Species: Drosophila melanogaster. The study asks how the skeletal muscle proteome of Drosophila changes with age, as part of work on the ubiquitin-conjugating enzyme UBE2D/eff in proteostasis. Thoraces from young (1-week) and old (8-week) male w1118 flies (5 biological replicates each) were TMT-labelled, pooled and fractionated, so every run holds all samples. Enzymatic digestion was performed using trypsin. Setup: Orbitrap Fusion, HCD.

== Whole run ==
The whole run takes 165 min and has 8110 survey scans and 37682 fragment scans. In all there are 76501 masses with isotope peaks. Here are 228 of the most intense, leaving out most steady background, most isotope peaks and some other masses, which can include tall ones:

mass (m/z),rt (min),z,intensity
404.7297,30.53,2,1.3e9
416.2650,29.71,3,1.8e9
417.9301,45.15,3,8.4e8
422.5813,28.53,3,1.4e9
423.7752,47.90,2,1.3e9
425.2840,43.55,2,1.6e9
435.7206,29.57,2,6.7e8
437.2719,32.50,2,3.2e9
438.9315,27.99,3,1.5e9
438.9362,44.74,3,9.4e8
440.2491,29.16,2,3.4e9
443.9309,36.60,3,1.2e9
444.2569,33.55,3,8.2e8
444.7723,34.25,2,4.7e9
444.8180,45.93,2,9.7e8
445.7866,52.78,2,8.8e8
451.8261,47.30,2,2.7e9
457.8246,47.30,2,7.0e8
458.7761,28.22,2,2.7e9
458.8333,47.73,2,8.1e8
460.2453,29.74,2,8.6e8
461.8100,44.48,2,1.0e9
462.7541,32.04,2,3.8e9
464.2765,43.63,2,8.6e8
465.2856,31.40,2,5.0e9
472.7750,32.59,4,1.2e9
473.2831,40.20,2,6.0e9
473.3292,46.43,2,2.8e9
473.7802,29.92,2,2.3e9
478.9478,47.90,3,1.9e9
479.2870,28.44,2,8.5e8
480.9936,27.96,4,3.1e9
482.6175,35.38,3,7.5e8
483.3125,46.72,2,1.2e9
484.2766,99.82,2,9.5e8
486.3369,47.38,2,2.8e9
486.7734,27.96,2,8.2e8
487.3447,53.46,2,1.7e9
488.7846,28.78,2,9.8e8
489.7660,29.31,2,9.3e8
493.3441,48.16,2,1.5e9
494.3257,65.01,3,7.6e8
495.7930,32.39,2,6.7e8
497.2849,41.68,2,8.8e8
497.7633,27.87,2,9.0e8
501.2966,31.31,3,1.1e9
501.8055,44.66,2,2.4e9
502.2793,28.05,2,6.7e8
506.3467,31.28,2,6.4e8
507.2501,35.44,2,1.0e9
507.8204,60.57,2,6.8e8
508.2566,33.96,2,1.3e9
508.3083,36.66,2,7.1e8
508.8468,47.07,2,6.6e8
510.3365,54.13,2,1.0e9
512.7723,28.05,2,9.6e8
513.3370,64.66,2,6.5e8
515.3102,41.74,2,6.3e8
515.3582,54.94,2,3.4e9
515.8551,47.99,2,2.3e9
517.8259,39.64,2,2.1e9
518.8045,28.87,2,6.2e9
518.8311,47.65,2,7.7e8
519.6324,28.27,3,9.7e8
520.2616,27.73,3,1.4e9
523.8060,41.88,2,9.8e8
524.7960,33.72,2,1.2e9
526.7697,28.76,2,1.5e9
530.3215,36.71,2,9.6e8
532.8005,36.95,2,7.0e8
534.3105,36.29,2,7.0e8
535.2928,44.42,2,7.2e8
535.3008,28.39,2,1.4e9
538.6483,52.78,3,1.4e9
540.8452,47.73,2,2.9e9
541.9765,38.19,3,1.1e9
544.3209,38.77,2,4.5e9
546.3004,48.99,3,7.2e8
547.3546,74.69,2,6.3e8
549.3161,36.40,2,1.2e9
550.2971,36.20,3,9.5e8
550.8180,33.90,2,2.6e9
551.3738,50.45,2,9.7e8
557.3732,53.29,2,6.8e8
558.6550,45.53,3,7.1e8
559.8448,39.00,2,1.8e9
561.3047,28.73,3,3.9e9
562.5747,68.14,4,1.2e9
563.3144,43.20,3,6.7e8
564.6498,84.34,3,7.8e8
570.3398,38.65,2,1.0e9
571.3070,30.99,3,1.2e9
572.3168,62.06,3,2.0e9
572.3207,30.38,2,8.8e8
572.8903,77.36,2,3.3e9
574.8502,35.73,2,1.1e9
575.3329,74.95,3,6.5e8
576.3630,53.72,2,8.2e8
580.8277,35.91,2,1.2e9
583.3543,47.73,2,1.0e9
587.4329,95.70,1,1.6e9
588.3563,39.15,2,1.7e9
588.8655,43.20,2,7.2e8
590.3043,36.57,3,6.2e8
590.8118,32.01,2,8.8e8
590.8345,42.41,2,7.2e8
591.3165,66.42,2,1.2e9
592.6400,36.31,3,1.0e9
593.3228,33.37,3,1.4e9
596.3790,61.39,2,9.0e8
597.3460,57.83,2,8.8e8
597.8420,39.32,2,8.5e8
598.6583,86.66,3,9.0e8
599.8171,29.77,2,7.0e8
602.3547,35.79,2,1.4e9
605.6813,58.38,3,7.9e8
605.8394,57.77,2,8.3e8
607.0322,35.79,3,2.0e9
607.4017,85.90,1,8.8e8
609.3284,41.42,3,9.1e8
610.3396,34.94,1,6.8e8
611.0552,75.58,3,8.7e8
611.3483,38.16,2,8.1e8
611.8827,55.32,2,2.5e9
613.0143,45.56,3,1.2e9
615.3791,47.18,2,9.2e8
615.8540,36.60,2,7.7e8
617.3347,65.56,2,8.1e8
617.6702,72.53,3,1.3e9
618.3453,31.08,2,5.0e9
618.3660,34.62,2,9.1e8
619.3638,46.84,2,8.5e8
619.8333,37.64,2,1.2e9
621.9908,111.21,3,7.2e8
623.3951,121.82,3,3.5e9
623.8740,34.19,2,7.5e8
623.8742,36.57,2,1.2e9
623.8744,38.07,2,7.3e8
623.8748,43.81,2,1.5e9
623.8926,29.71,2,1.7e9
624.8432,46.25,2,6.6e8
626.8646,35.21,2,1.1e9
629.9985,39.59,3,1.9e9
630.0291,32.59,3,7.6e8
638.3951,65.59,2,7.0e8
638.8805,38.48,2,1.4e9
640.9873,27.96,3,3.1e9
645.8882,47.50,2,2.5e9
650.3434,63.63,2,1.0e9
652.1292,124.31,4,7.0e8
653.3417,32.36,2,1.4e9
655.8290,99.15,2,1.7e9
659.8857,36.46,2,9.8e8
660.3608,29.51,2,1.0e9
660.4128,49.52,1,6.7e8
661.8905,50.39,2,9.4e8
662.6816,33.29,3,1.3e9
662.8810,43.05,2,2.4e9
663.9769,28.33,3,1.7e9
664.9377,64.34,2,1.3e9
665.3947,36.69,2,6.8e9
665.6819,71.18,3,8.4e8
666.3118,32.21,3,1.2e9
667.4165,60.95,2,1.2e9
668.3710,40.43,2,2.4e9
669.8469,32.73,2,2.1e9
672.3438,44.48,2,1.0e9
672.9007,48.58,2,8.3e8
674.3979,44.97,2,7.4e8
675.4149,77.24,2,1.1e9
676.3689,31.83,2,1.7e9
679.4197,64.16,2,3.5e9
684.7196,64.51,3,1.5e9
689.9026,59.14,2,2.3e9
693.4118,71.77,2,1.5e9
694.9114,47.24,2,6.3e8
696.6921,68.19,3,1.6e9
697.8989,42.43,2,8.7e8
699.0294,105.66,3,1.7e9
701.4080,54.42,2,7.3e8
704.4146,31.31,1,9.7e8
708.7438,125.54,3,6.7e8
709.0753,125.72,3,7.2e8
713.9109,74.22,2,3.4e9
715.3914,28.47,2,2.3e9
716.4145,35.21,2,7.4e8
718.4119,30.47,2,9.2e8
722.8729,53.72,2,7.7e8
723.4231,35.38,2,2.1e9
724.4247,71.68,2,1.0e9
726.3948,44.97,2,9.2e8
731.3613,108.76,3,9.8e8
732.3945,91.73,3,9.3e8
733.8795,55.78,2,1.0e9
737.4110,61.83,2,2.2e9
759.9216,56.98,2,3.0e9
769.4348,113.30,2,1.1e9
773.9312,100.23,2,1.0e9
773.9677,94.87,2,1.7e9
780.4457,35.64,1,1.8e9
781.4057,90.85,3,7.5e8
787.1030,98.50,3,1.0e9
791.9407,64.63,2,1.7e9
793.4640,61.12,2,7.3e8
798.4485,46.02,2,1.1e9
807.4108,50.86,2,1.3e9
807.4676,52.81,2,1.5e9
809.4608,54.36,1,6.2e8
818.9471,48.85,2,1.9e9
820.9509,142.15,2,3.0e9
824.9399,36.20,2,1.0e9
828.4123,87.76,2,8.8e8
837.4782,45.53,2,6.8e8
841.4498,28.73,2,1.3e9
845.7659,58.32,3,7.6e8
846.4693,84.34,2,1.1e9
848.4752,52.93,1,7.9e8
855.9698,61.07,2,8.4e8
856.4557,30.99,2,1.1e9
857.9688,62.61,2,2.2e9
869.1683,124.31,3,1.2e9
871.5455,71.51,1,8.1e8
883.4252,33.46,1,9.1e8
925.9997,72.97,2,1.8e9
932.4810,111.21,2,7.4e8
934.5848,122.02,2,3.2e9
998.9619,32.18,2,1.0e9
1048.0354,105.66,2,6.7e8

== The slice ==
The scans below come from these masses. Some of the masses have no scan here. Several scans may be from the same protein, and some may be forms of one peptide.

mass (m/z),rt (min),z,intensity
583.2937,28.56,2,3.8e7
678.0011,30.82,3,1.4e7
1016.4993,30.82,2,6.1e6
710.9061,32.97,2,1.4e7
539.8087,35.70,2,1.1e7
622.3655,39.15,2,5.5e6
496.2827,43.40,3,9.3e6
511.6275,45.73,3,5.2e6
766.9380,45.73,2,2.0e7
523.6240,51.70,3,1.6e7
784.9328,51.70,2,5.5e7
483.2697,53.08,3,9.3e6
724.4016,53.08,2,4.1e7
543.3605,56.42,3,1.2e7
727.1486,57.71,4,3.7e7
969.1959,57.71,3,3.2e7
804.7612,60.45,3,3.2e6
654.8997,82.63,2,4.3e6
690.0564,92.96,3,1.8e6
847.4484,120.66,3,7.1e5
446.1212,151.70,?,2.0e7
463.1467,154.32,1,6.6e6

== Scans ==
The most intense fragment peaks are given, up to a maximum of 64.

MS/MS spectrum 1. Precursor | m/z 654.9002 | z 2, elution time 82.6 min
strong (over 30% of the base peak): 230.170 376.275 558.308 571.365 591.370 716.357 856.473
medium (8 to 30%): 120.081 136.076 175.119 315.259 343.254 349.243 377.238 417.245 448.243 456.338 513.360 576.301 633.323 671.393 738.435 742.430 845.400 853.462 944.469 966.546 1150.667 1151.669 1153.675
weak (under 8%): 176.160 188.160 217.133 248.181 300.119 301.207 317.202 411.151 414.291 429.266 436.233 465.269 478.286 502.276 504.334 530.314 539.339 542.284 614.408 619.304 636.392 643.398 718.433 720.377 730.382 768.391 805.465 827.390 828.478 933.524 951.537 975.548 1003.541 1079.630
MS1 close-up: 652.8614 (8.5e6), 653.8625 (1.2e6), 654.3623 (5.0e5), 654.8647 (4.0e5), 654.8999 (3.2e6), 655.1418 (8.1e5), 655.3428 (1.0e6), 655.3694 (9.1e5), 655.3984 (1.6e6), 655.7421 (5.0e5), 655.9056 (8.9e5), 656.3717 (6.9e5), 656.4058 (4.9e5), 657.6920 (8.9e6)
Labelled peaks:
* 120.081 = F immonium
* 230.170 = cleaved tag
* 315.259 = a1
* 343.254 = b1
* 376.275 = y1
* 456.338 = b2
* 504.334 = y2
* 571.365 = b3
* 591.370 = y3
* 718.433 = b4
* 738.435 = y4
* 805.465 = b5
* 853.462 = y5
* 933.524 = b6
* 966.546 = y6
Best hit: [TMT6plex]-LLDFSQK[TMT6plex]
Posterior probability: 99%
Protein: Exportin-1 (emb, Q9TVM2)

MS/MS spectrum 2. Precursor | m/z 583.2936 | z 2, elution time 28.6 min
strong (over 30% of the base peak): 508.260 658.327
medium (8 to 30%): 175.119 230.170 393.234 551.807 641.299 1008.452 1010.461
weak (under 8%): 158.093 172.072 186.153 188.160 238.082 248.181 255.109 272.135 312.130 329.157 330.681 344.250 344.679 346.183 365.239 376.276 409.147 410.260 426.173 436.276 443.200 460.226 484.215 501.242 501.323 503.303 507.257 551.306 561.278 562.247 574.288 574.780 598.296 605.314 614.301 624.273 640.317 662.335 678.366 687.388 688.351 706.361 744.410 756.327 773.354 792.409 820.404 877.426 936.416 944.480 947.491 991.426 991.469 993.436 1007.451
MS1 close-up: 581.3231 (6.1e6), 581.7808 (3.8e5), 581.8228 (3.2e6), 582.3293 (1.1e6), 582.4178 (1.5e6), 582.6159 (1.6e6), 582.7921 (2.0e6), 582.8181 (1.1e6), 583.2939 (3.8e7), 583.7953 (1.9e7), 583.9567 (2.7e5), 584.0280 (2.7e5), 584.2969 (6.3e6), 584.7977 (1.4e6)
Labelled peaks:
* 158.093 = y1-17
* 172.072 = internal-NG
* 175.119 = y1
* 230.170 = cleaved tag
* 272.135 = y2-17
* 329.157 = y3-17
* 346.183 = y3
* 365.239 = a1
* 393.234 = b1
* 443.200 = y4-17
* 460.226 = y4
* 484.215 = internal-PTNGN
* 508.260 = b2
* 561.278 = y5
* 574.288 = prec-18^2
* 574.780 = prec-17^2
* 605.314 = b3
* 640.317 = y6-18
* 641.299 = y6-17
* 658.327 = y6
* 678.366 = a4
* 688.351 = b4-18
* 706.361 = b4
* 756.327 = y7-17
* 773.354 = y7
* 792.409 = a5
* 820.404 = b5
* 877.426 = b6
* 991.469 = b7
Best hit: [TMT6plex]-YDPTNGNR
Posterior probability: 99%
Protein: MAP/microtubule affinity-regulating kinase 3 (par-1, A1ZBL9)

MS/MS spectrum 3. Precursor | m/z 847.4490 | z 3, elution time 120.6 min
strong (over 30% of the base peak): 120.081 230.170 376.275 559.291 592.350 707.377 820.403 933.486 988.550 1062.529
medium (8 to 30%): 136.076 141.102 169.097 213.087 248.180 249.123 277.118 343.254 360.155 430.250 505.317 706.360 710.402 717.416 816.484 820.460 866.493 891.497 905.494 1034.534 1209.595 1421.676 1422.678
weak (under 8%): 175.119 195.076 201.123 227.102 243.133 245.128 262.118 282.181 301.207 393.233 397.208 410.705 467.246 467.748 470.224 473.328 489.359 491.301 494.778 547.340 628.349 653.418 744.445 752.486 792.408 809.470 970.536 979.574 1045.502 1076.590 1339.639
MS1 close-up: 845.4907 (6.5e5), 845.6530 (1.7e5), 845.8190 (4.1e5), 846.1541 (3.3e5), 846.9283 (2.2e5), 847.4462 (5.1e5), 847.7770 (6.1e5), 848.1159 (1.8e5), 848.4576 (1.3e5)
Labelled peaks:
* 120.081 = F immonium
* 141.102 = internal-PA-28
* 169.097 = internal-PA
* 230.170 = cleaved tag
* 243.133 = internal-LE
* 249.123 = internal-EF-28
* 262.118 = internal-FN
* 277.118 = internal-EF
* 282.181 = internal-LPA
* 301.207 = b1
* 376.275 = y1
* 397.208 = internal-PALD
* 430.250 = b2
* 494.778 = y7^2
* 505.317 = y2
* 559.291 = b3
* 592.350 = y3
* 706.360 = b4
* 707.377 = y4
* 792.408 = a5
* 820.403 = b5
* 820.460 = y5
* 891.497 = y6
* 905.494 = a6
* 933.486 = b6
* 970.536 = y7-18
* 988.550 = y7
* 1034.534 = a7
* 1045.502 = b7-17
* 1062.529 = b7
* 1209.595 = b8
* 1421.676 = b10-18
* 1422.678 = b10-18+i
Best hit: [TMT6plex]-AEEFNLEFETLPALDSEK[TMT6plex]
Posterior probability: 90%
Protein: CWF19-like protein 1 homolog (CG7741, A1Z8J0)

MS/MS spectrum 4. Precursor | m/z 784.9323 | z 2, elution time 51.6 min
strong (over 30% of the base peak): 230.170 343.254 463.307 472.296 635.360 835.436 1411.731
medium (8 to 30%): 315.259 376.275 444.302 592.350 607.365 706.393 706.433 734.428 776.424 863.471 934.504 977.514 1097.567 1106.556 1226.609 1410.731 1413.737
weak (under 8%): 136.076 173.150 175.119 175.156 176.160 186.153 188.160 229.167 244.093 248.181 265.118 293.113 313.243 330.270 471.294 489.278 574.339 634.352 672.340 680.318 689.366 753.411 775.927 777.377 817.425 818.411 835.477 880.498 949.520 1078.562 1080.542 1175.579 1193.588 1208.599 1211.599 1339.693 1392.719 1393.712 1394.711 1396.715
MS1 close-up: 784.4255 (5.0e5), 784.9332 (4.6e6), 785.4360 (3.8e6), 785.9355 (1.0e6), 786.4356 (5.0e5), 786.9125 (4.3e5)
Labelled peaks:
* 136.076 = Y immonium
* 230.170 = cleaved tag
* 244.093 = internal-EN
* 265.118 = internal-EY-28
* 293.113 = internal-EY
* 315.259 = a1
* 343.254 = b1
* 376.275 = y1
* 444.302 = a2
* 463.307 = y2
* 472.296 = b2
* 574.339 = y3-18
* 592.350 = y3
* 607.365 = a3
* 635.360 = b3
* 689.366 = y4-17
* 706.393 = y4
* 706.433 = a4
* 734.428 = b4
* 775.927 = prec-18^2
* 776.424 = prec-17^2
* 817.425 = y5-18
* 818.411 = y5-17
* 835.436 = y5
* 835.477 = a5
* 863.471 = b5
* 934.504 = y6
* 949.520 = a6
* 977.514 = b6
* 1078.562 = a7
* 1080.542 = y7-17
* 1097.567 = y7
* 1106.556 = b7
* 1175.579 = b8-18
* 1193.588 = b8
* 1208.599 = y8-18
* 1226.609 = y8
Best hit: [TMT6plex]-LEYVENESK[TMT6plex]
Posterior probability: 99%
Protein: Eukaryotic translation initiation factor 4G1, isoform B (eIF4G1, A8DZ29)

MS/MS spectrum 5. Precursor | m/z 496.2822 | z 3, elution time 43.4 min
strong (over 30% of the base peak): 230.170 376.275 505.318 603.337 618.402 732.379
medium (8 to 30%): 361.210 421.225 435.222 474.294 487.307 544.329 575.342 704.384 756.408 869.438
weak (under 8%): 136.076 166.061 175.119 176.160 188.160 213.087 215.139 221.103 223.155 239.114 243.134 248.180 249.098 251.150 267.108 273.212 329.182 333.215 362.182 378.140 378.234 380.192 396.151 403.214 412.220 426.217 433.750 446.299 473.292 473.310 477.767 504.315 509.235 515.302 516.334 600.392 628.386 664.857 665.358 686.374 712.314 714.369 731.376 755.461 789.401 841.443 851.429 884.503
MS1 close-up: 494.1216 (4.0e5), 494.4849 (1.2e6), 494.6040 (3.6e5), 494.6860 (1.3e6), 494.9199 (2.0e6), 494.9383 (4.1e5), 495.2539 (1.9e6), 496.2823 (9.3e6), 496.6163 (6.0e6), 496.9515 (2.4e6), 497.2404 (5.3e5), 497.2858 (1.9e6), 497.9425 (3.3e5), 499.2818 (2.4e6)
Labelled peaks:
* 215.139 = internal-IE-28
* 223.155 = internal-HI-28
* 230.170 = cleaved tag
* 239.114 = internal-EH-28
* 243.134 = internal-IE
* 249.098 = internal-EH-18
* 251.150 = internal-HI
* 267.108 = internal-EH
* 333.215 = a1
* 361.210 = b1
* 362.182 = internal-EHI-18
* 376.275 = y1
* 378.140 = internal-EEH-18
* 378.234 = y4^2
* 380.192 = internal-EHI
* 396.151 = internal-EEH
* 426.217 = b5-18^2
* 433.750 = y5-18^2
* 435.222 = b5^2
* 446.299 = a2
* 474.294 = b2
* 487.307 = y2-18
* 505.318 = y2
* 509.235 = internal-IEEH
* 575.342 = a3
* 600.392 = y3-18
* 603.337 = b3
* 618.402 = y3
* 704.384 = a4
* 714.369 = b4-18
* 732.379 = b4
* 755.461 = y4
* 841.443 = a5
* 851.429 = b5-18
* 869.438 = b5
* 884.503 = y5
Best hit: [TMT6plex]-MIEEHIEK[TMT6plex]
Posterior probability: 99%
Protein: RH61042p (Q8IGC1)

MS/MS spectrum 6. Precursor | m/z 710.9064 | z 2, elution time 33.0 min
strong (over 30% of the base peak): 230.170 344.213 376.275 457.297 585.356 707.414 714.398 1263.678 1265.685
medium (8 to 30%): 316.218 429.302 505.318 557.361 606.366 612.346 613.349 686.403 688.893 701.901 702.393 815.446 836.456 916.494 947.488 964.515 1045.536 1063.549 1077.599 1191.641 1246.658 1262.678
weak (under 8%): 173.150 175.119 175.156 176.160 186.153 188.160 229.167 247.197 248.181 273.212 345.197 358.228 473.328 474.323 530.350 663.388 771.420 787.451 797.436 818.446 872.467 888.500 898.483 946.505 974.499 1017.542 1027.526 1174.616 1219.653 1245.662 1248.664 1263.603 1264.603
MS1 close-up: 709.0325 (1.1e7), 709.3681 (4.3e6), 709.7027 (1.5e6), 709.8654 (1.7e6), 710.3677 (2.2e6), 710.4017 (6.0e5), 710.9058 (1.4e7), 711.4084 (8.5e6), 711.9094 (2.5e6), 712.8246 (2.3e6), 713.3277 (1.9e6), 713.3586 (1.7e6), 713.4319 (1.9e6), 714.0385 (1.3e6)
Labelled peaks:
* 230.170 = cleaved tag
* 316.218 = a1
* 344.213 = b1
* 376.275 = y1
* 429.302 = a2
* 457.297 = b2
* 505.318 = y2
* 557.361 = a3
* 585.356 = b3
* 606.366 = y3
* 686.403 = a4
* 701.901 = prec-18^2
* 702.393 = prec-17^2
* 707.414 = y4
* 714.398 = b4
* 787.451 = a5
* 797.436 = b5-18
* 815.446 = b5
* 818.446 = y5-18
* 836.456 = y5
* 888.500 = a6
* 898.483 = b6-18
* 916.494 = b6
* 946.505 = y6-18
* 947.488 = y6-17
* 964.515 = y6
* 1017.542 = a7
* 1027.526 = b7-18
* 1045.536 = b7
* 1077.599 = y7
Best hit: [TMT6plex]-NLQETTEK[TMT6plex]
Posterior probability: 99%
Protein: Myosin heavy chain-like, isoform B (Mhcl, Q8INC3)

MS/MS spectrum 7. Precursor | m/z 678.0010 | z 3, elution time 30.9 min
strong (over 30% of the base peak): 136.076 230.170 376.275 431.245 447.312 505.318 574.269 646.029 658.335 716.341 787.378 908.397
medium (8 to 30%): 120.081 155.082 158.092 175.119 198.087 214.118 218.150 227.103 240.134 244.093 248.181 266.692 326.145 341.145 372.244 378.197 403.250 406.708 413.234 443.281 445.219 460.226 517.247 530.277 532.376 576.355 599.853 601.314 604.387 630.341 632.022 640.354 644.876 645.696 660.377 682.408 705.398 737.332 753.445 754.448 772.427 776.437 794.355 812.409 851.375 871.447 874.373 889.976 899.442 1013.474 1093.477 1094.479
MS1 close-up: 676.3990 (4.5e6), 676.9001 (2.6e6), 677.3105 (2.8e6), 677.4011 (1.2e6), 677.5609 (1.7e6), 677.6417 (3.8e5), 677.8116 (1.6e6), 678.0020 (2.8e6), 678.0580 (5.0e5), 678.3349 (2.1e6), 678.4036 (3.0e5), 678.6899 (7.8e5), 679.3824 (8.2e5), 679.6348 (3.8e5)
Labelled peaks:
* 230.170 = cleaved tag
* 244.093 = internal-GAD
* 341.145 = internal-PEN
* 376.275 = y1
* 447.312 = y2
* 530.277 = b3
* 576.355 = y3
* 601.314 = b4
* 705.398 = y4
* 716.341 = b5
* 776.437 = y5
* 787.378 = b6
* 1013.474 = b8
Best hit: [TMT6plex]-ENGADAPENEAEEAK[TMT6plex]
Posterior probability: 99%
Protein: RE72291p (GM130, Q8IGK8)

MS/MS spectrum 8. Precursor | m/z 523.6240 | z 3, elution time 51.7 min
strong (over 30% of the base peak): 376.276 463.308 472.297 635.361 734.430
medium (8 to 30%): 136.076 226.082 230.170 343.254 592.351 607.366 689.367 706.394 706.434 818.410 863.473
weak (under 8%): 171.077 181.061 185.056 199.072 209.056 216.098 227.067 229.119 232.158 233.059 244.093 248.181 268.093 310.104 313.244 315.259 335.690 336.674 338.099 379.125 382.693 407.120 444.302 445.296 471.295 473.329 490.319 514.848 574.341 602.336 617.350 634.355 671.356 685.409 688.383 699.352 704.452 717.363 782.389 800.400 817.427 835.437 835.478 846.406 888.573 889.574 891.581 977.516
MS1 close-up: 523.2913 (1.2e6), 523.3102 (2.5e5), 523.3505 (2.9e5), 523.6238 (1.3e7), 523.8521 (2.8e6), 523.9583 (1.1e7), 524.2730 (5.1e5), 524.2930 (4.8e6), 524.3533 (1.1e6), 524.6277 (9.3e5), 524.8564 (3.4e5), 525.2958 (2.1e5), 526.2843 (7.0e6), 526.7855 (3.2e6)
Same neutral mass as scan 4, in a different charge state and at about the same time. Shared peaks include that scan's b4, b5, b6, y1, y2, y3, y4 and y5.
Labelled peaks:
* 136.076 = Y immonium
* 216.098 = internal-EN-28
* 226.082 = internal-EN-18
* 229.119 = internal-VE
* 230.170 = cleaved tag
* 232.158 = y2^2
* 244.093 = internal-EN
* 315.259 = a1
* 343.254 = b1
* 376.276 = y1
* 444.302 = a2
* 445.296 = y2-18
* 463.308 = y2
* 472.297 = b2
* 574.341 = y3-18
* 592.351 = y3
* 607.366 = a3
* 617.350 = b3-18
* 635.361 = b3
* 688.383 = y4-18
* 689.367 = y4-17
* 706.394 = y4
* 706.434 = a4
* 734.430 = b4
* 817.427 = y5-18
* 818.410 = y5-17
* 835.437 = y5
* 835.478 = a5
* 863.473 = b5
* 977.516 = b6
Best hit: [TMT6plex]-LEYVENESK[TMT6plex]
Posterior probability: 99%
Protein: Eukaryotic translation initiation factor 4G1, isoform B (eIF4G1, A8DZ29)

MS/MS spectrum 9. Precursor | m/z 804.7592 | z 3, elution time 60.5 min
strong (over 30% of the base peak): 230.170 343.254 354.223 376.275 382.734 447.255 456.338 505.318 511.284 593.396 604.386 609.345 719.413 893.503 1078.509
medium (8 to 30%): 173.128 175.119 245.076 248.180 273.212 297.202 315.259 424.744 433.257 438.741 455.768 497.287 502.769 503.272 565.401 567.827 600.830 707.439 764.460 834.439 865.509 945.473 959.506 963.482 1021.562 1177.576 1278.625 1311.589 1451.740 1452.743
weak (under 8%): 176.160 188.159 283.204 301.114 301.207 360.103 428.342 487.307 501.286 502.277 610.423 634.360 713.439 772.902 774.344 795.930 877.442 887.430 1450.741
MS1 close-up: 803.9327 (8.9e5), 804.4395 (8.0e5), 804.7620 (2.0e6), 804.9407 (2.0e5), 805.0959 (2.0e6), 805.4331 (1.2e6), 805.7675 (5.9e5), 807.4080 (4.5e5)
Labelled peaks:
* 230.170 = cleaved tag
* 245.076 = internal-DE
* 297.202 = b3^2
* 301.114 = internal-NGE
* 315.259 = a1
* 343.254 = b1
* 354.223 = b4^2
* 360.103 = internal-DED
* 376.275 = y1
* 382.734 = b5^2
* 428.342 = a2
* 438.741 = b6-17^2
* 447.255 = b6^2
* 456.338 = b2
* 487.307 = y2-18
* 502.277 = b7-18^2
* 502.769 = b7-17^2
* 503.272 = b7-17^2+i
* 505.318 = y2
* 511.284 = b7^2
* 565.401 = a3
* 567.827 = b8^2
* 593.396 = b3
* 604.386 = y3
* 609.345 = b9-18^2
* 707.439 = b4
* 719.413 = y4
* 764.460 = b5
* 834.439 = y5
* 865.509 = a6
* 893.503 = b6
* 945.473 = y6-18
* 963.482 = y6
* 1021.562 = b7
* 1078.509 = y7
* 1177.576 = y8
* 1278.625 = y9
Best hit: [TMT6plex]-LLHNGEQLTVDEDDVEK[TMT6plex]
Posterior probability: 99%
Protein: Myosin heavy chain-like, isoform B (Mhcl, Q8INC3)

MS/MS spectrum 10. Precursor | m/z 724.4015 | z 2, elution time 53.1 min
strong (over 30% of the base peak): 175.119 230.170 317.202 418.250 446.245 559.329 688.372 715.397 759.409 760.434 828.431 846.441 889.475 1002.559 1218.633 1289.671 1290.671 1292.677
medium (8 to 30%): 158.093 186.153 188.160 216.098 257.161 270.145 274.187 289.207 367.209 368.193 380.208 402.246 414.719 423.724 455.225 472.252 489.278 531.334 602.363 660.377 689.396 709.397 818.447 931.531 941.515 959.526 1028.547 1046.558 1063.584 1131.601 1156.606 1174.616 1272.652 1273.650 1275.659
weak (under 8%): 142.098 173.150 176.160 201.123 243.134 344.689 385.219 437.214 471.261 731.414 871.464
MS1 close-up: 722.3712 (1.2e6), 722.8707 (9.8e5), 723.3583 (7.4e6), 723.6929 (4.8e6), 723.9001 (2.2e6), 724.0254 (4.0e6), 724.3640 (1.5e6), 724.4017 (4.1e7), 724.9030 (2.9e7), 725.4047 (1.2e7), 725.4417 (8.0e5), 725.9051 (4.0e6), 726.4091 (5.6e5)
Labelled peaks:
* 158.093 = y1-17
* 175.119 = y1
* 201.123 = internal-SL
* 216.098 = internal-SQ
* 230.170 = cleaved tag
* 243.134 = internal-EI
* 257.161 = y2-17
* 274.187 = y2
* 289.207 = a1
* 317.202 = b1
* 385.219 = y3-17
* 402.246 = y3
* 418.250 = a2
* 446.245 = b2
* 472.252 = y4-17
* 489.278 = y4
* 531.334 = a3
* 559.329 = b3
* 602.363 = y5
* 660.377 = a4
* 688.372 = b4
* 689.396 = y6
* 715.397 = prec-18^2
* 731.414 = a5
* 759.409 = b5
* 760.434 = y7
* 818.447 = a6
* 828.431 = b6-18
* 846.441 = b6
* 871.464 = y8-18
* 889.475 = y8
* 931.531 = a7
* 941.515 = b7-18
* 959.526 = b7
* 1002.559 = y9
* 1028.547 = b8-18
* 1046.558 = b8
* 1131.601 = y10
* 1156.606 = b9-18
* 1174.616 = b9
Best hit: [TMT6plex]-SEIEASLSQVR
Posterior probability: 99%
Protein: MAP/microtubule affinity-regulating kinase 3 (par-1, A1ZBL9)

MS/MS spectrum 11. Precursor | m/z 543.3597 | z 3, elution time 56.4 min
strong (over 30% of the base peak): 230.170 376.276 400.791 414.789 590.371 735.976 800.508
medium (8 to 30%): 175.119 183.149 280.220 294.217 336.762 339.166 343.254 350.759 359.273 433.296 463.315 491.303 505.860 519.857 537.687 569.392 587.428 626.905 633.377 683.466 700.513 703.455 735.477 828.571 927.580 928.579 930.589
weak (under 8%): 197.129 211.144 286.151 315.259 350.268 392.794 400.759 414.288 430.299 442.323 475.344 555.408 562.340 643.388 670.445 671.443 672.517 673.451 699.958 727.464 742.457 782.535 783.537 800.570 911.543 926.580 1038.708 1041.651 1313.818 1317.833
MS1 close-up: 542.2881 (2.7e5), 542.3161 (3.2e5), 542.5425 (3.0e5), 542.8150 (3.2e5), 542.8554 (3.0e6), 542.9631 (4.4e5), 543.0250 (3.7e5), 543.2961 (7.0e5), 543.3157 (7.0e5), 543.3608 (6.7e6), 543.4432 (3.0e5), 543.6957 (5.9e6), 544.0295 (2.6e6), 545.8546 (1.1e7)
Labelled peaks:
* 183.149 = internal-PI-28
* 211.144 = internal-PI
* 230.170 = cleaved tag
* 294.217 = b1^2
* 350.759 = b2^2
* 376.276 = y1
* 400.759 = y5^2
* 414.789 = b3^2
* 463.315 = b4^2
* 491.303 = y2
* 519.857 = b5^2
* 537.687 = prec-17^3
* 569.392 = b6^2
* 587.428 = b1
* 590.371 = y3
* 626.905 = b7^2
* 672.517 = a2
* 700.513 = b2
* 703.455 = y4
* 800.508 = y5
* 800.570 = a3
* 828.571 = b3
* 911.543 = y6-17
* 1038.708 = b5
* 1041.651 = y7
Best hit: [TMT6plex]-K[TMT6plex]LQPIVDK[TMT6plex]
Posterior probability: 99%
Protein: Eukaryotic translation initiation factor 4G1, isoform B (eIF4G1, A8DZ29)

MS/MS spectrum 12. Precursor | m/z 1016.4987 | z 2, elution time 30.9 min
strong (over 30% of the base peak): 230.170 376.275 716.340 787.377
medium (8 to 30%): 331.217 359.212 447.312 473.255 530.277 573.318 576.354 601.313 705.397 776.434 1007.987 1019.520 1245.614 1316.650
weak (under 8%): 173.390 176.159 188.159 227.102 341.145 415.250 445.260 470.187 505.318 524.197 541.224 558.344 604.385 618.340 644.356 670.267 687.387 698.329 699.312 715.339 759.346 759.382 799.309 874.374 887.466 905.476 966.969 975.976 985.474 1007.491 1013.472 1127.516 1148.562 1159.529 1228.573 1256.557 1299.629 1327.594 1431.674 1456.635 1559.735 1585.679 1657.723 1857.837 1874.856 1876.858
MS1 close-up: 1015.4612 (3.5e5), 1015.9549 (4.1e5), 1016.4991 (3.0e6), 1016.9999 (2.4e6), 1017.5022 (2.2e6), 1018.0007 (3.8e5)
The same neutral mass as scan 7, at another charge and at about the same time. The peaks in common include that scan's b5, b6, b8, y1, y2, y3, y4 and y5.
Labelled peaks:
* 227.102 = internal-PE
* 230.170 = cleaved tag
* 331.217 = a1
* 341.145 = internal-PEN
* 359.212 = b1
* 376.275 = y1
* 445.260 = a2
* 447.312 = y2
* 470.187 = internal-PENE
* 473.255 = b2
* 530.277 = b3
* 541.224 = internal-PENEA
* 558.344 = y3-18
* 573.318 = a4
* 576.354 = y3
* 601.313 = b4
* 670.267 = internal-PENEAE
* 687.387 = y4-18
* 698.329 = b5-18
* 699.312 = b5-17
* 705.397 = y4
* 716.340 = b5
* 759.382 = a6
* 776.434 = y5
* 787.377 = b6
* 887.466 = y6-18
* 905.476 = y6
* 985.474 = a8
* 1007.491 = prec-18^2
* 1007.987 = prec-17^2
* 1013.472 = b8
* 1019.520 = y7
* 1127.516 = b9
* 1148.562 = y8
* 1245.614 = y9
* 1256.557 = b10
* 1299.629 = y10-17
* 1316.650 = y10
* 1327.594 = b11
* 1431.674 = y11
* 1456.635 = b12
* 1559.735 = y13
* 1585.679 = b13
Best hit: [TMT6plex]-ENGADAPENEAEEAK[TMT6plex]
Posterior probability: 99%
Protein: RE72291p (GM130, Q8IGK8)

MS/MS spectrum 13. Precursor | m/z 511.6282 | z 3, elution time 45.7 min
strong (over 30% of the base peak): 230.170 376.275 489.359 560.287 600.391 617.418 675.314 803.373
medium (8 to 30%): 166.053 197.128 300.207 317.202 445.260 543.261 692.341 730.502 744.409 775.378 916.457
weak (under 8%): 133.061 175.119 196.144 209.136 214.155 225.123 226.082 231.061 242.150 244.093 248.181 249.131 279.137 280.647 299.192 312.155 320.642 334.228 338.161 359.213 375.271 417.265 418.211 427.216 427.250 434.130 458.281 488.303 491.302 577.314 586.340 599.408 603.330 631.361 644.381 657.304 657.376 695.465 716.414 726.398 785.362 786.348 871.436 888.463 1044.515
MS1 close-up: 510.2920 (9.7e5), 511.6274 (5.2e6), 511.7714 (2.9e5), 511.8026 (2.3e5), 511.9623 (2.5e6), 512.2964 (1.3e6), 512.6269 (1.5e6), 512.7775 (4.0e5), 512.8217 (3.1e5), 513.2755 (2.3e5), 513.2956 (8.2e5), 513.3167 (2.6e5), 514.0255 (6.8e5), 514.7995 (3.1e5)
Labelled peaks:
* 214.155 = internal-QL-28
* 230.170 = cleaved tag
* 231.061 = internal-DD
* 242.150 = internal-QL
* 244.093 = internal-QD
* 317.202 = b1
* 376.275 = y1
* 417.265 = a2
* 427.250 = b2-18
* 445.260 = b2
* 489.359 = y2
* 543.261 = b3-17
* 560.287 = b3
* 599.408 = y3-18
* 600.391 = y3-17
* 617.418 = y3
* 657.304 = b4-18
* 675.314 = b4
* 730.502 = y4
* 775.378 = a5
* 785.362 = b5-18
* 786.348 = b5-17
* 803.373 = b5
* 888.463 = a6
* 916.457 = b6
* 1044.515 = b7
Best hit: [TMT6plex]-SQDDQLQLK[TMT6plex]
Posterior probability: 99%
Protein: RE72291p (GM130, Q8IGK8)

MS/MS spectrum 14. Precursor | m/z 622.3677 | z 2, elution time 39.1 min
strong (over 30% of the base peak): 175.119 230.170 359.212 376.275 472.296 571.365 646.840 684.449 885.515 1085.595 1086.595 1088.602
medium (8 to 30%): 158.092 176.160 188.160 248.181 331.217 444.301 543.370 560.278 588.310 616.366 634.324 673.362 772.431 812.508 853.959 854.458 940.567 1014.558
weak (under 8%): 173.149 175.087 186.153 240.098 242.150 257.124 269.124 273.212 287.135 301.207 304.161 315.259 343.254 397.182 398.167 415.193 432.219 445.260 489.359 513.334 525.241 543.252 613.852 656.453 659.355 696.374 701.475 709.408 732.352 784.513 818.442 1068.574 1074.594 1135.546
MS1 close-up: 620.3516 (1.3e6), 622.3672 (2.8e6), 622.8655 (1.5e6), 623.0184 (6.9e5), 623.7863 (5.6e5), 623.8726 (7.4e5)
Labelled peaks:
* 158.092 = y1-17
* 175.119 = y1
* 230.170 = cleaved tag
* 242.150 = internal-IQ
* 257.124 = internal-QQ
* 287.135 = y2-17
* 304.161 = y2
* 331.217 = a1
* 359.212 = b1
* 415.193 = y3-17
* 432.219 = y3
* 444.301 = a2
* 472.296 = b2
* 543.252 = y4-17
* 543.370 = a3
* 560.278 = y4
* 571.365 = b3
* 613.852 = prec-17^2
* 656.453 = a4
* 673.362 = y5
* 684.449 = b4
* 772.431 = y6
* 784.513 = a5
* 812.508 = b5
* 885.515 = y7
* 940.567 = b6
Best hit: [TMT6plex]-EIVIQQER
Posterior probability: 90%
Protein: Integrator complex assembly factor Brat1 (Brat1, Q9VDE8)

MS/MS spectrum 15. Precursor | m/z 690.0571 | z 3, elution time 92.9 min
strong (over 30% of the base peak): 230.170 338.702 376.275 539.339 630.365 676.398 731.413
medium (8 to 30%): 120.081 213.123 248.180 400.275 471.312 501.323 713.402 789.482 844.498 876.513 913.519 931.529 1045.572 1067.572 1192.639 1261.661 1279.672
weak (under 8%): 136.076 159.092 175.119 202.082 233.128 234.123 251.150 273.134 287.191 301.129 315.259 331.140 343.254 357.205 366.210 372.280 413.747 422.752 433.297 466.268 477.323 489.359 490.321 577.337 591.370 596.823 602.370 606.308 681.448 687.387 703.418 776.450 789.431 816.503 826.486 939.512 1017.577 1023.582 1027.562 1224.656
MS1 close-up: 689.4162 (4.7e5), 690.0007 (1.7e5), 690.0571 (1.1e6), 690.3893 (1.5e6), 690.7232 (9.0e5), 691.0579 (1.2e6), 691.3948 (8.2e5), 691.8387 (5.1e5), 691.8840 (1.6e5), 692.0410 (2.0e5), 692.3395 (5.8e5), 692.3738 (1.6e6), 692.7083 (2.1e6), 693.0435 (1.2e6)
Labelled peaks:
* 120.081 = F immonium
* 136.076 = Y immonium
* 202.082 = internal-SN
* 230.170 = cleaved tag
* 251.150 = internal-IH
* 273.134 = internal-HY-28
* 287.191 = b1
* 301.129 = internal-HY
* 338.702 = y3^2
* 372.280 = a2
* 376.275 = y1
* 400.275 = b2
* 501.323 = b3
* 539.339 = y2
* 602.370 = a4
* 630.365 = b4
* 676.398 = y3
* 703.418 = a5
* 713.402 = b5-18
* 731.413 = b5
* 789.482 = y4
* 816.503 = a6
* 826.486 = b6-18
* 844.498 = b6
* 876.513 = y5
* 913.519 = b7-18
* 931.529 = b7
* 1017.577 = a8
* 1023.582 = y6
* 1027.562 = b8-18
* 1045.572 = b8
* 1192.639 = b9
* 1224.656 = y8
* 1261.661 = b10-18
* 1279.672 = b10
Best hit: [TMT6plex]-GLTETLSNFSIHYK[TMT6plex]
Posterior probability: 99%
Protein: Eukaryotic translation initiation factor 4G1, isoform B (eIF4G1, A8DZ29)

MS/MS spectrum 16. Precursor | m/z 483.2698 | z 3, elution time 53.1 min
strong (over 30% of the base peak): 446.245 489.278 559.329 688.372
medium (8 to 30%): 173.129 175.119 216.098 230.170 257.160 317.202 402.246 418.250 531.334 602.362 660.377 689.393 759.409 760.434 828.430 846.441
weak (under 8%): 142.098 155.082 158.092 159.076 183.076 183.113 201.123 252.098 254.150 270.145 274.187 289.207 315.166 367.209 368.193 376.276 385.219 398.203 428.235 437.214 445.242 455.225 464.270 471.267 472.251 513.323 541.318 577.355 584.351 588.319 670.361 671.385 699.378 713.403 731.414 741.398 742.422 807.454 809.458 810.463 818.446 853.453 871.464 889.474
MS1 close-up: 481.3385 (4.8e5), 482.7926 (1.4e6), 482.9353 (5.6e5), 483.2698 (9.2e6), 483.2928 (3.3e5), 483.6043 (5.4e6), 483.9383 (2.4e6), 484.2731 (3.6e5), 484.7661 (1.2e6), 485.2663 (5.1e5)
Same neutral mass as scan 10, in a different charge state and at about the same time. Shared peaks include that scan's y1, y2, y3, y4, y5, y6, y7 and y8.
Labelled peaks:
* 158.092 = y1-17
* 159.076 = internal-AS
* 173.129 = internal-SL-28
* 175.119 = y1
* 183.113 = internal-SL-18
* 201.123 = internal-SL
* 216.098 = internal-SQ
* 230.170 = cleaved tag
* 257.160 = y2-17
* 274.187 = y2
* 289.207 = a1
* 315.166 = internal-SQV
* 317.202 = b1
* 385.219 = y3-17
* 402.246 = y3
* 418.250 = a2
* 428.235 = b2-18
* 445.242 = y8^2
* 446.245 = b2
* 471.267 = y4-18
* 472.251 = y4-17
* 489.278 = y4
* 531.334 = a3
* 541.318 = b3-18
* 559.329 = b3
* 584.351 = y5-18
* 602.362 = y5
* 660.377 = a4
* 670.361 = b4-18
* 671.385 = y6-18
* 688.372 = b4
* 689.393 = y6
* 731.414 = a5
* 741.398 = b5-18
* 742.422 = y7-18
* 759.409 = b5
* 760.434 = y7
* 818.446 = a6
* 828.430 = b6-18
* 846.441 = b6
* 871.464 = y8-18
* 889.474 = y8
Best hit: [TMT6plex]-SEIEASLSQVR
Posterior probability: 99%
Protein: MAP/microtubule affinity-regulating kinase 3 (par-1, A1ZBL9)

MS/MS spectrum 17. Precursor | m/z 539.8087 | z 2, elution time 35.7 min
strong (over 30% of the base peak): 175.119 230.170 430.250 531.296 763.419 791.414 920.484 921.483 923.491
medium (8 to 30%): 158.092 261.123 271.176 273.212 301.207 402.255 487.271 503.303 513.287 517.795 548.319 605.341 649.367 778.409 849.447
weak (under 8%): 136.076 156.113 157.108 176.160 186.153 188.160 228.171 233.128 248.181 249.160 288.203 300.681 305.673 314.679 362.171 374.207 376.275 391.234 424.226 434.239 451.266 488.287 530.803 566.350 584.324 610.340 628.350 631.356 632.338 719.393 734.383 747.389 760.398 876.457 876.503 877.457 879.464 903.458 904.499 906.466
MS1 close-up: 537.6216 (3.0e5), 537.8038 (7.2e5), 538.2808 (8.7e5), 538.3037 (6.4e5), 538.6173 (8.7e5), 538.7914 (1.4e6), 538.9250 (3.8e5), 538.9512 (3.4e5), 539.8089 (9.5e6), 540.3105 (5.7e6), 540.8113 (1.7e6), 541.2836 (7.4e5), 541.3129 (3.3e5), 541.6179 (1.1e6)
Labelled peaks:
* 136.076 = Y immonium
* 157.108 = y1-18
* 158.092 = y1-17
* 175.119 = y1
* 230.170 = cleaved tag
* 233.128 = internal-PY-28
* 261.123 = internal-PY
* 271.176 = y2-17
* 273.212 = a1
* 288.203 = y2
* 301.207 = b1
* 362.171 = internal-TPY
* 374.207 = internal-PYI
* 402.255 = a2
* 430.250 = b2
* 434.239 = y3-17
* 451.266 = y3
* 503.303 = a3
* 513.287 = b3-18
* 530.803 = prec-18^2
* 531.296 = b3
* 548.319 = y4
* 610.340 = b4-18
* 628.350 = b4
* 631.356 = y5-18
* 632.338 = y5-17
* 649.367 = y5
* 760.398 = y6-18
* 763.419 = a5
* 778.409 = y6
* 791.414 = b5
* 876.503 = a6
* 904.499 = b6
Best hit: [TMT6plex]-AETPYIR
Posterior probability: 99%
Protein: Mechanosensitive cation channel Tmem63 (Tmem63, Q6NP91)

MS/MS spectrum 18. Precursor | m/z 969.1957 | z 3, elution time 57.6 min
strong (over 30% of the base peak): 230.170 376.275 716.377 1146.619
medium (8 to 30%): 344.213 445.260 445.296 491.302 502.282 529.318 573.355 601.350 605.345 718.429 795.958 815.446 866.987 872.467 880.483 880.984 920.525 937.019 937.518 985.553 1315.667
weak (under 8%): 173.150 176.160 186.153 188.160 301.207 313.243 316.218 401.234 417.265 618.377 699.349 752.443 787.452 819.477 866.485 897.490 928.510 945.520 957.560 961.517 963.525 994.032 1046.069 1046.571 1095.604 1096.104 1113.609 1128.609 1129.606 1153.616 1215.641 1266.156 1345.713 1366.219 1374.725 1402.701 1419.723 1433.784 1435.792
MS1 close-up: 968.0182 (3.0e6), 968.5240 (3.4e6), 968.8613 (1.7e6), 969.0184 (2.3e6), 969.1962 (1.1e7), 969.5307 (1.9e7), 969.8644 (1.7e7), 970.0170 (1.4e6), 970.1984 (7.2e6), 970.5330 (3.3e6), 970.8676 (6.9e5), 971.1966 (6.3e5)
Labelled peaks:
* 230.170 = cleaved tag
* 316.218 = a1
* 344.213 = b1
* 376.275 = y1
* 401.234 = y5-18^2
* 417.265 = a2
* 445.260 = b2
* 445.296 = internal-SK[TMT6plex]
* 491.302 = y2
* 502.282 = b3
* 573.355 = a4
* 601.350 = b4
* 605.345 = y3
* 699.349 = b5-17
* 716.377 = b5
* 718.429 = y4
* 752.443 = y9^2
* 787.452 = y10-17^2
* 795.958 = y10^2
* 815.446 = b6
* 819.477 = y5
* 872.467 = b7
* 880.483 = b13^2
* 880.984 = b13^2+i
* 920.525 = y6
* 957.560 = a8
* 963.525 = prec-17^3
* 985.553 = b8
* 1046.069 = y15^2
* 1046.571 = y15^2+i
* 1095.604 = y16^2
* 1096.104 = y16^2+i
* 1113.609 = b9
* 1128.609 = y8-18
* 1129.606 = y8-18+i
* 1146.619 = y8
* 1315.667 = b11
* 1402.701 = b12
Best hit: [TMT6plex]-NTGVDVGLQSDSK[TMT6plex]PETTLNDK[TMT6plex]
Posterior probability: 99%
Protein: Eukaryotic translation initiation factor 4G1, isoform B (eIF4G1, A8DZ29)

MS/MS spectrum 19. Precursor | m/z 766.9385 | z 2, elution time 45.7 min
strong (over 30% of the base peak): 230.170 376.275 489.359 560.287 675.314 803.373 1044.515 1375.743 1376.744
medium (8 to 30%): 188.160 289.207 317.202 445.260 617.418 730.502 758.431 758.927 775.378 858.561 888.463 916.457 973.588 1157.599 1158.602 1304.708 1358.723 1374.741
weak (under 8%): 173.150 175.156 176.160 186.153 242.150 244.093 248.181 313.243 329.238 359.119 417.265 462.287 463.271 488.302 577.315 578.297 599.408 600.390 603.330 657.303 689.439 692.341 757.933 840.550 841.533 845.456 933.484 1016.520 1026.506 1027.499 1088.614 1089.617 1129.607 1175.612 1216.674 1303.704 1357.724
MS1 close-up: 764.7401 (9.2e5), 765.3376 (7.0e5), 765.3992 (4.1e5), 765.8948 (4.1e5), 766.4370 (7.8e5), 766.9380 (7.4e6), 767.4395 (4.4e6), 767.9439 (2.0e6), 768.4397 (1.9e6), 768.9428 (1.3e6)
Same neutral mass as scan 13, in a different charge state and at about the same time. Shared peaks include scan 13's b4, b5, b6, b7, y1, y2, y3 and y4.
Labelled peaks:
* 230.170 = cleaved tag
* 242.150 = internal-QL
* 244.093 = internal-QD
* 289.207 = a1
* 317.202 = b1
* 359.119 = internal-QDD
* 376.275 = y1
* 417.265 = a2
* 445.260 = b2
* 489.359 = y2
* 560.287 = b3
* 599.408 = y3-18
* 600.390 = y3-17
* 617.418 = y3
* 657.303 = b4-18
* 675.314 = b4
* 730.502 = y4
* 757.933 = prec-18^2
* 758.431 = prec-17^2
* 758.927 = prec-17^2+i
* 775.378 = a5
* 803.373 = b5
* 841.533 = y5-17
* 858.561 = y5
* 888.463 = a6
* 916.457 = b6
* 973.588 = y6
* 1016.520 = a7
* 1026.506 = b7-18
* 1044.515 = b7
* 1088.614 = y7
* 1089.617 = y7+i
* 1129.607 = a8
* 1157.599 = b8
* 1158.602 = b8+i
* 1216.674 = y8
Best hit: [TMT6plex]-SQDDQLQLK[TMT6plex]
Posterior probability: 99%
Protein: RE72291p (GM130, Q8IGK8)

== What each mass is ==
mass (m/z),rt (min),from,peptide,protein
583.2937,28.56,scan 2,[TMT6plex]-YDPTNGNR,par-1
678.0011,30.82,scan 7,[TMT6plex]-ENGADAPENEAEEAK[TMT6plex],GM130
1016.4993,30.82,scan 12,[TMT6plex]-ENGADAPENEAEEAK[TMT6plex],GM130
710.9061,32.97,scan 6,[TMT6plex]-NLQETTEK[TMT6plex],Mhcl
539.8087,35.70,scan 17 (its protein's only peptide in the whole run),[TMT6plex]-AETPYIR,Tmem63 (rests on one peptide)
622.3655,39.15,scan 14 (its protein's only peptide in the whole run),[TMT6plex]-EIVIQQER,Brat1 (rests on one peptide)
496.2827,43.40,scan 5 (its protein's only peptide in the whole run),[TMT6plex]-MIEEHIEK[TMT6plex],RH61042p (Q8IGC1) (rests on one peptide)
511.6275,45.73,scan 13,[TMT6plex]-SQDDQLQLK[TMT6plex],GM130
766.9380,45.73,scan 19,[TMT6plex]-SQDDQLQLK[TMT6plex],GM130
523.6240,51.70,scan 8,[TMT6plex]-LEYVENESK[TMT6plex],eIF4G1
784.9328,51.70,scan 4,[TMT6plex]-LEYVENESK[TMT6plex],eIF4G1
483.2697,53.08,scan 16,[TMT6plex]-SEIEASLSQVR,par-1
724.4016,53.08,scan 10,[TMT6plex]-SEIEASLSQVR,par-1
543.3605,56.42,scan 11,[TMT6plex]-K[TMT6plex]LQPIVDK[TMT6plex],eIF4G1
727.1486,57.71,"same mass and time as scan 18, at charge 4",[TMT6plex]-NTGVDVGLQSDSK[TMT6plex]PETTLNDK[TMT6plex],eIF4G1
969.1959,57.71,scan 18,[TMT6plex]-NTGVDVGLQSDSK[TMT6plex]PETTLNDK[TMT6plex],eIF4G1
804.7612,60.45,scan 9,[TMT6plex]-LLHNGEQLTVDEDDVEK[TMT6plex],Mhcl
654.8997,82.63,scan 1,[TMT6plex]-LLDFSQK[TMT6plex],emb
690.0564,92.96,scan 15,[TMT6plex]-GLTETLSNFSIHYK[TMT6plex],eIF4G1
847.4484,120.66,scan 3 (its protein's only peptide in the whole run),[TMT6plex]-AEEFNLEFETLPALDSEK[TMT6plex],CG7741 (rests on one peptide)
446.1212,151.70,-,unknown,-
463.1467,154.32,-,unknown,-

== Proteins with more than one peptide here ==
- Scans 2, 10 and 16: 2 peptides of MAP/microtubule affinity-regulating kinase 3 (par-1, A1ZBL9). These scans cover residues 540-550 and 718-725 of its 1170 residues.
- Scans 4, 8, 11, 15 and 18: 4 peptides of Eukaryotic translation initiation factor 4G1, isoform B (eIF4G1, A8DZ29). These scans cover residues 818-838, 1111-1118, 1744-1752 and 1804-1817 of its 1919 residues.
- Scans 6 and 9: 2 peptides of Myosin heavy chain-like, isoform B (Mhcl, Q8INC3). These scans cover residues 538-554 and 1467-1474 of its 2194 residues.
- Scans 7, 12, 13 and 19: 2 peptides of RE72291p (GM130, Q8IGK8). These scans cover residues 426-434 and 580-594 of its 840 residues.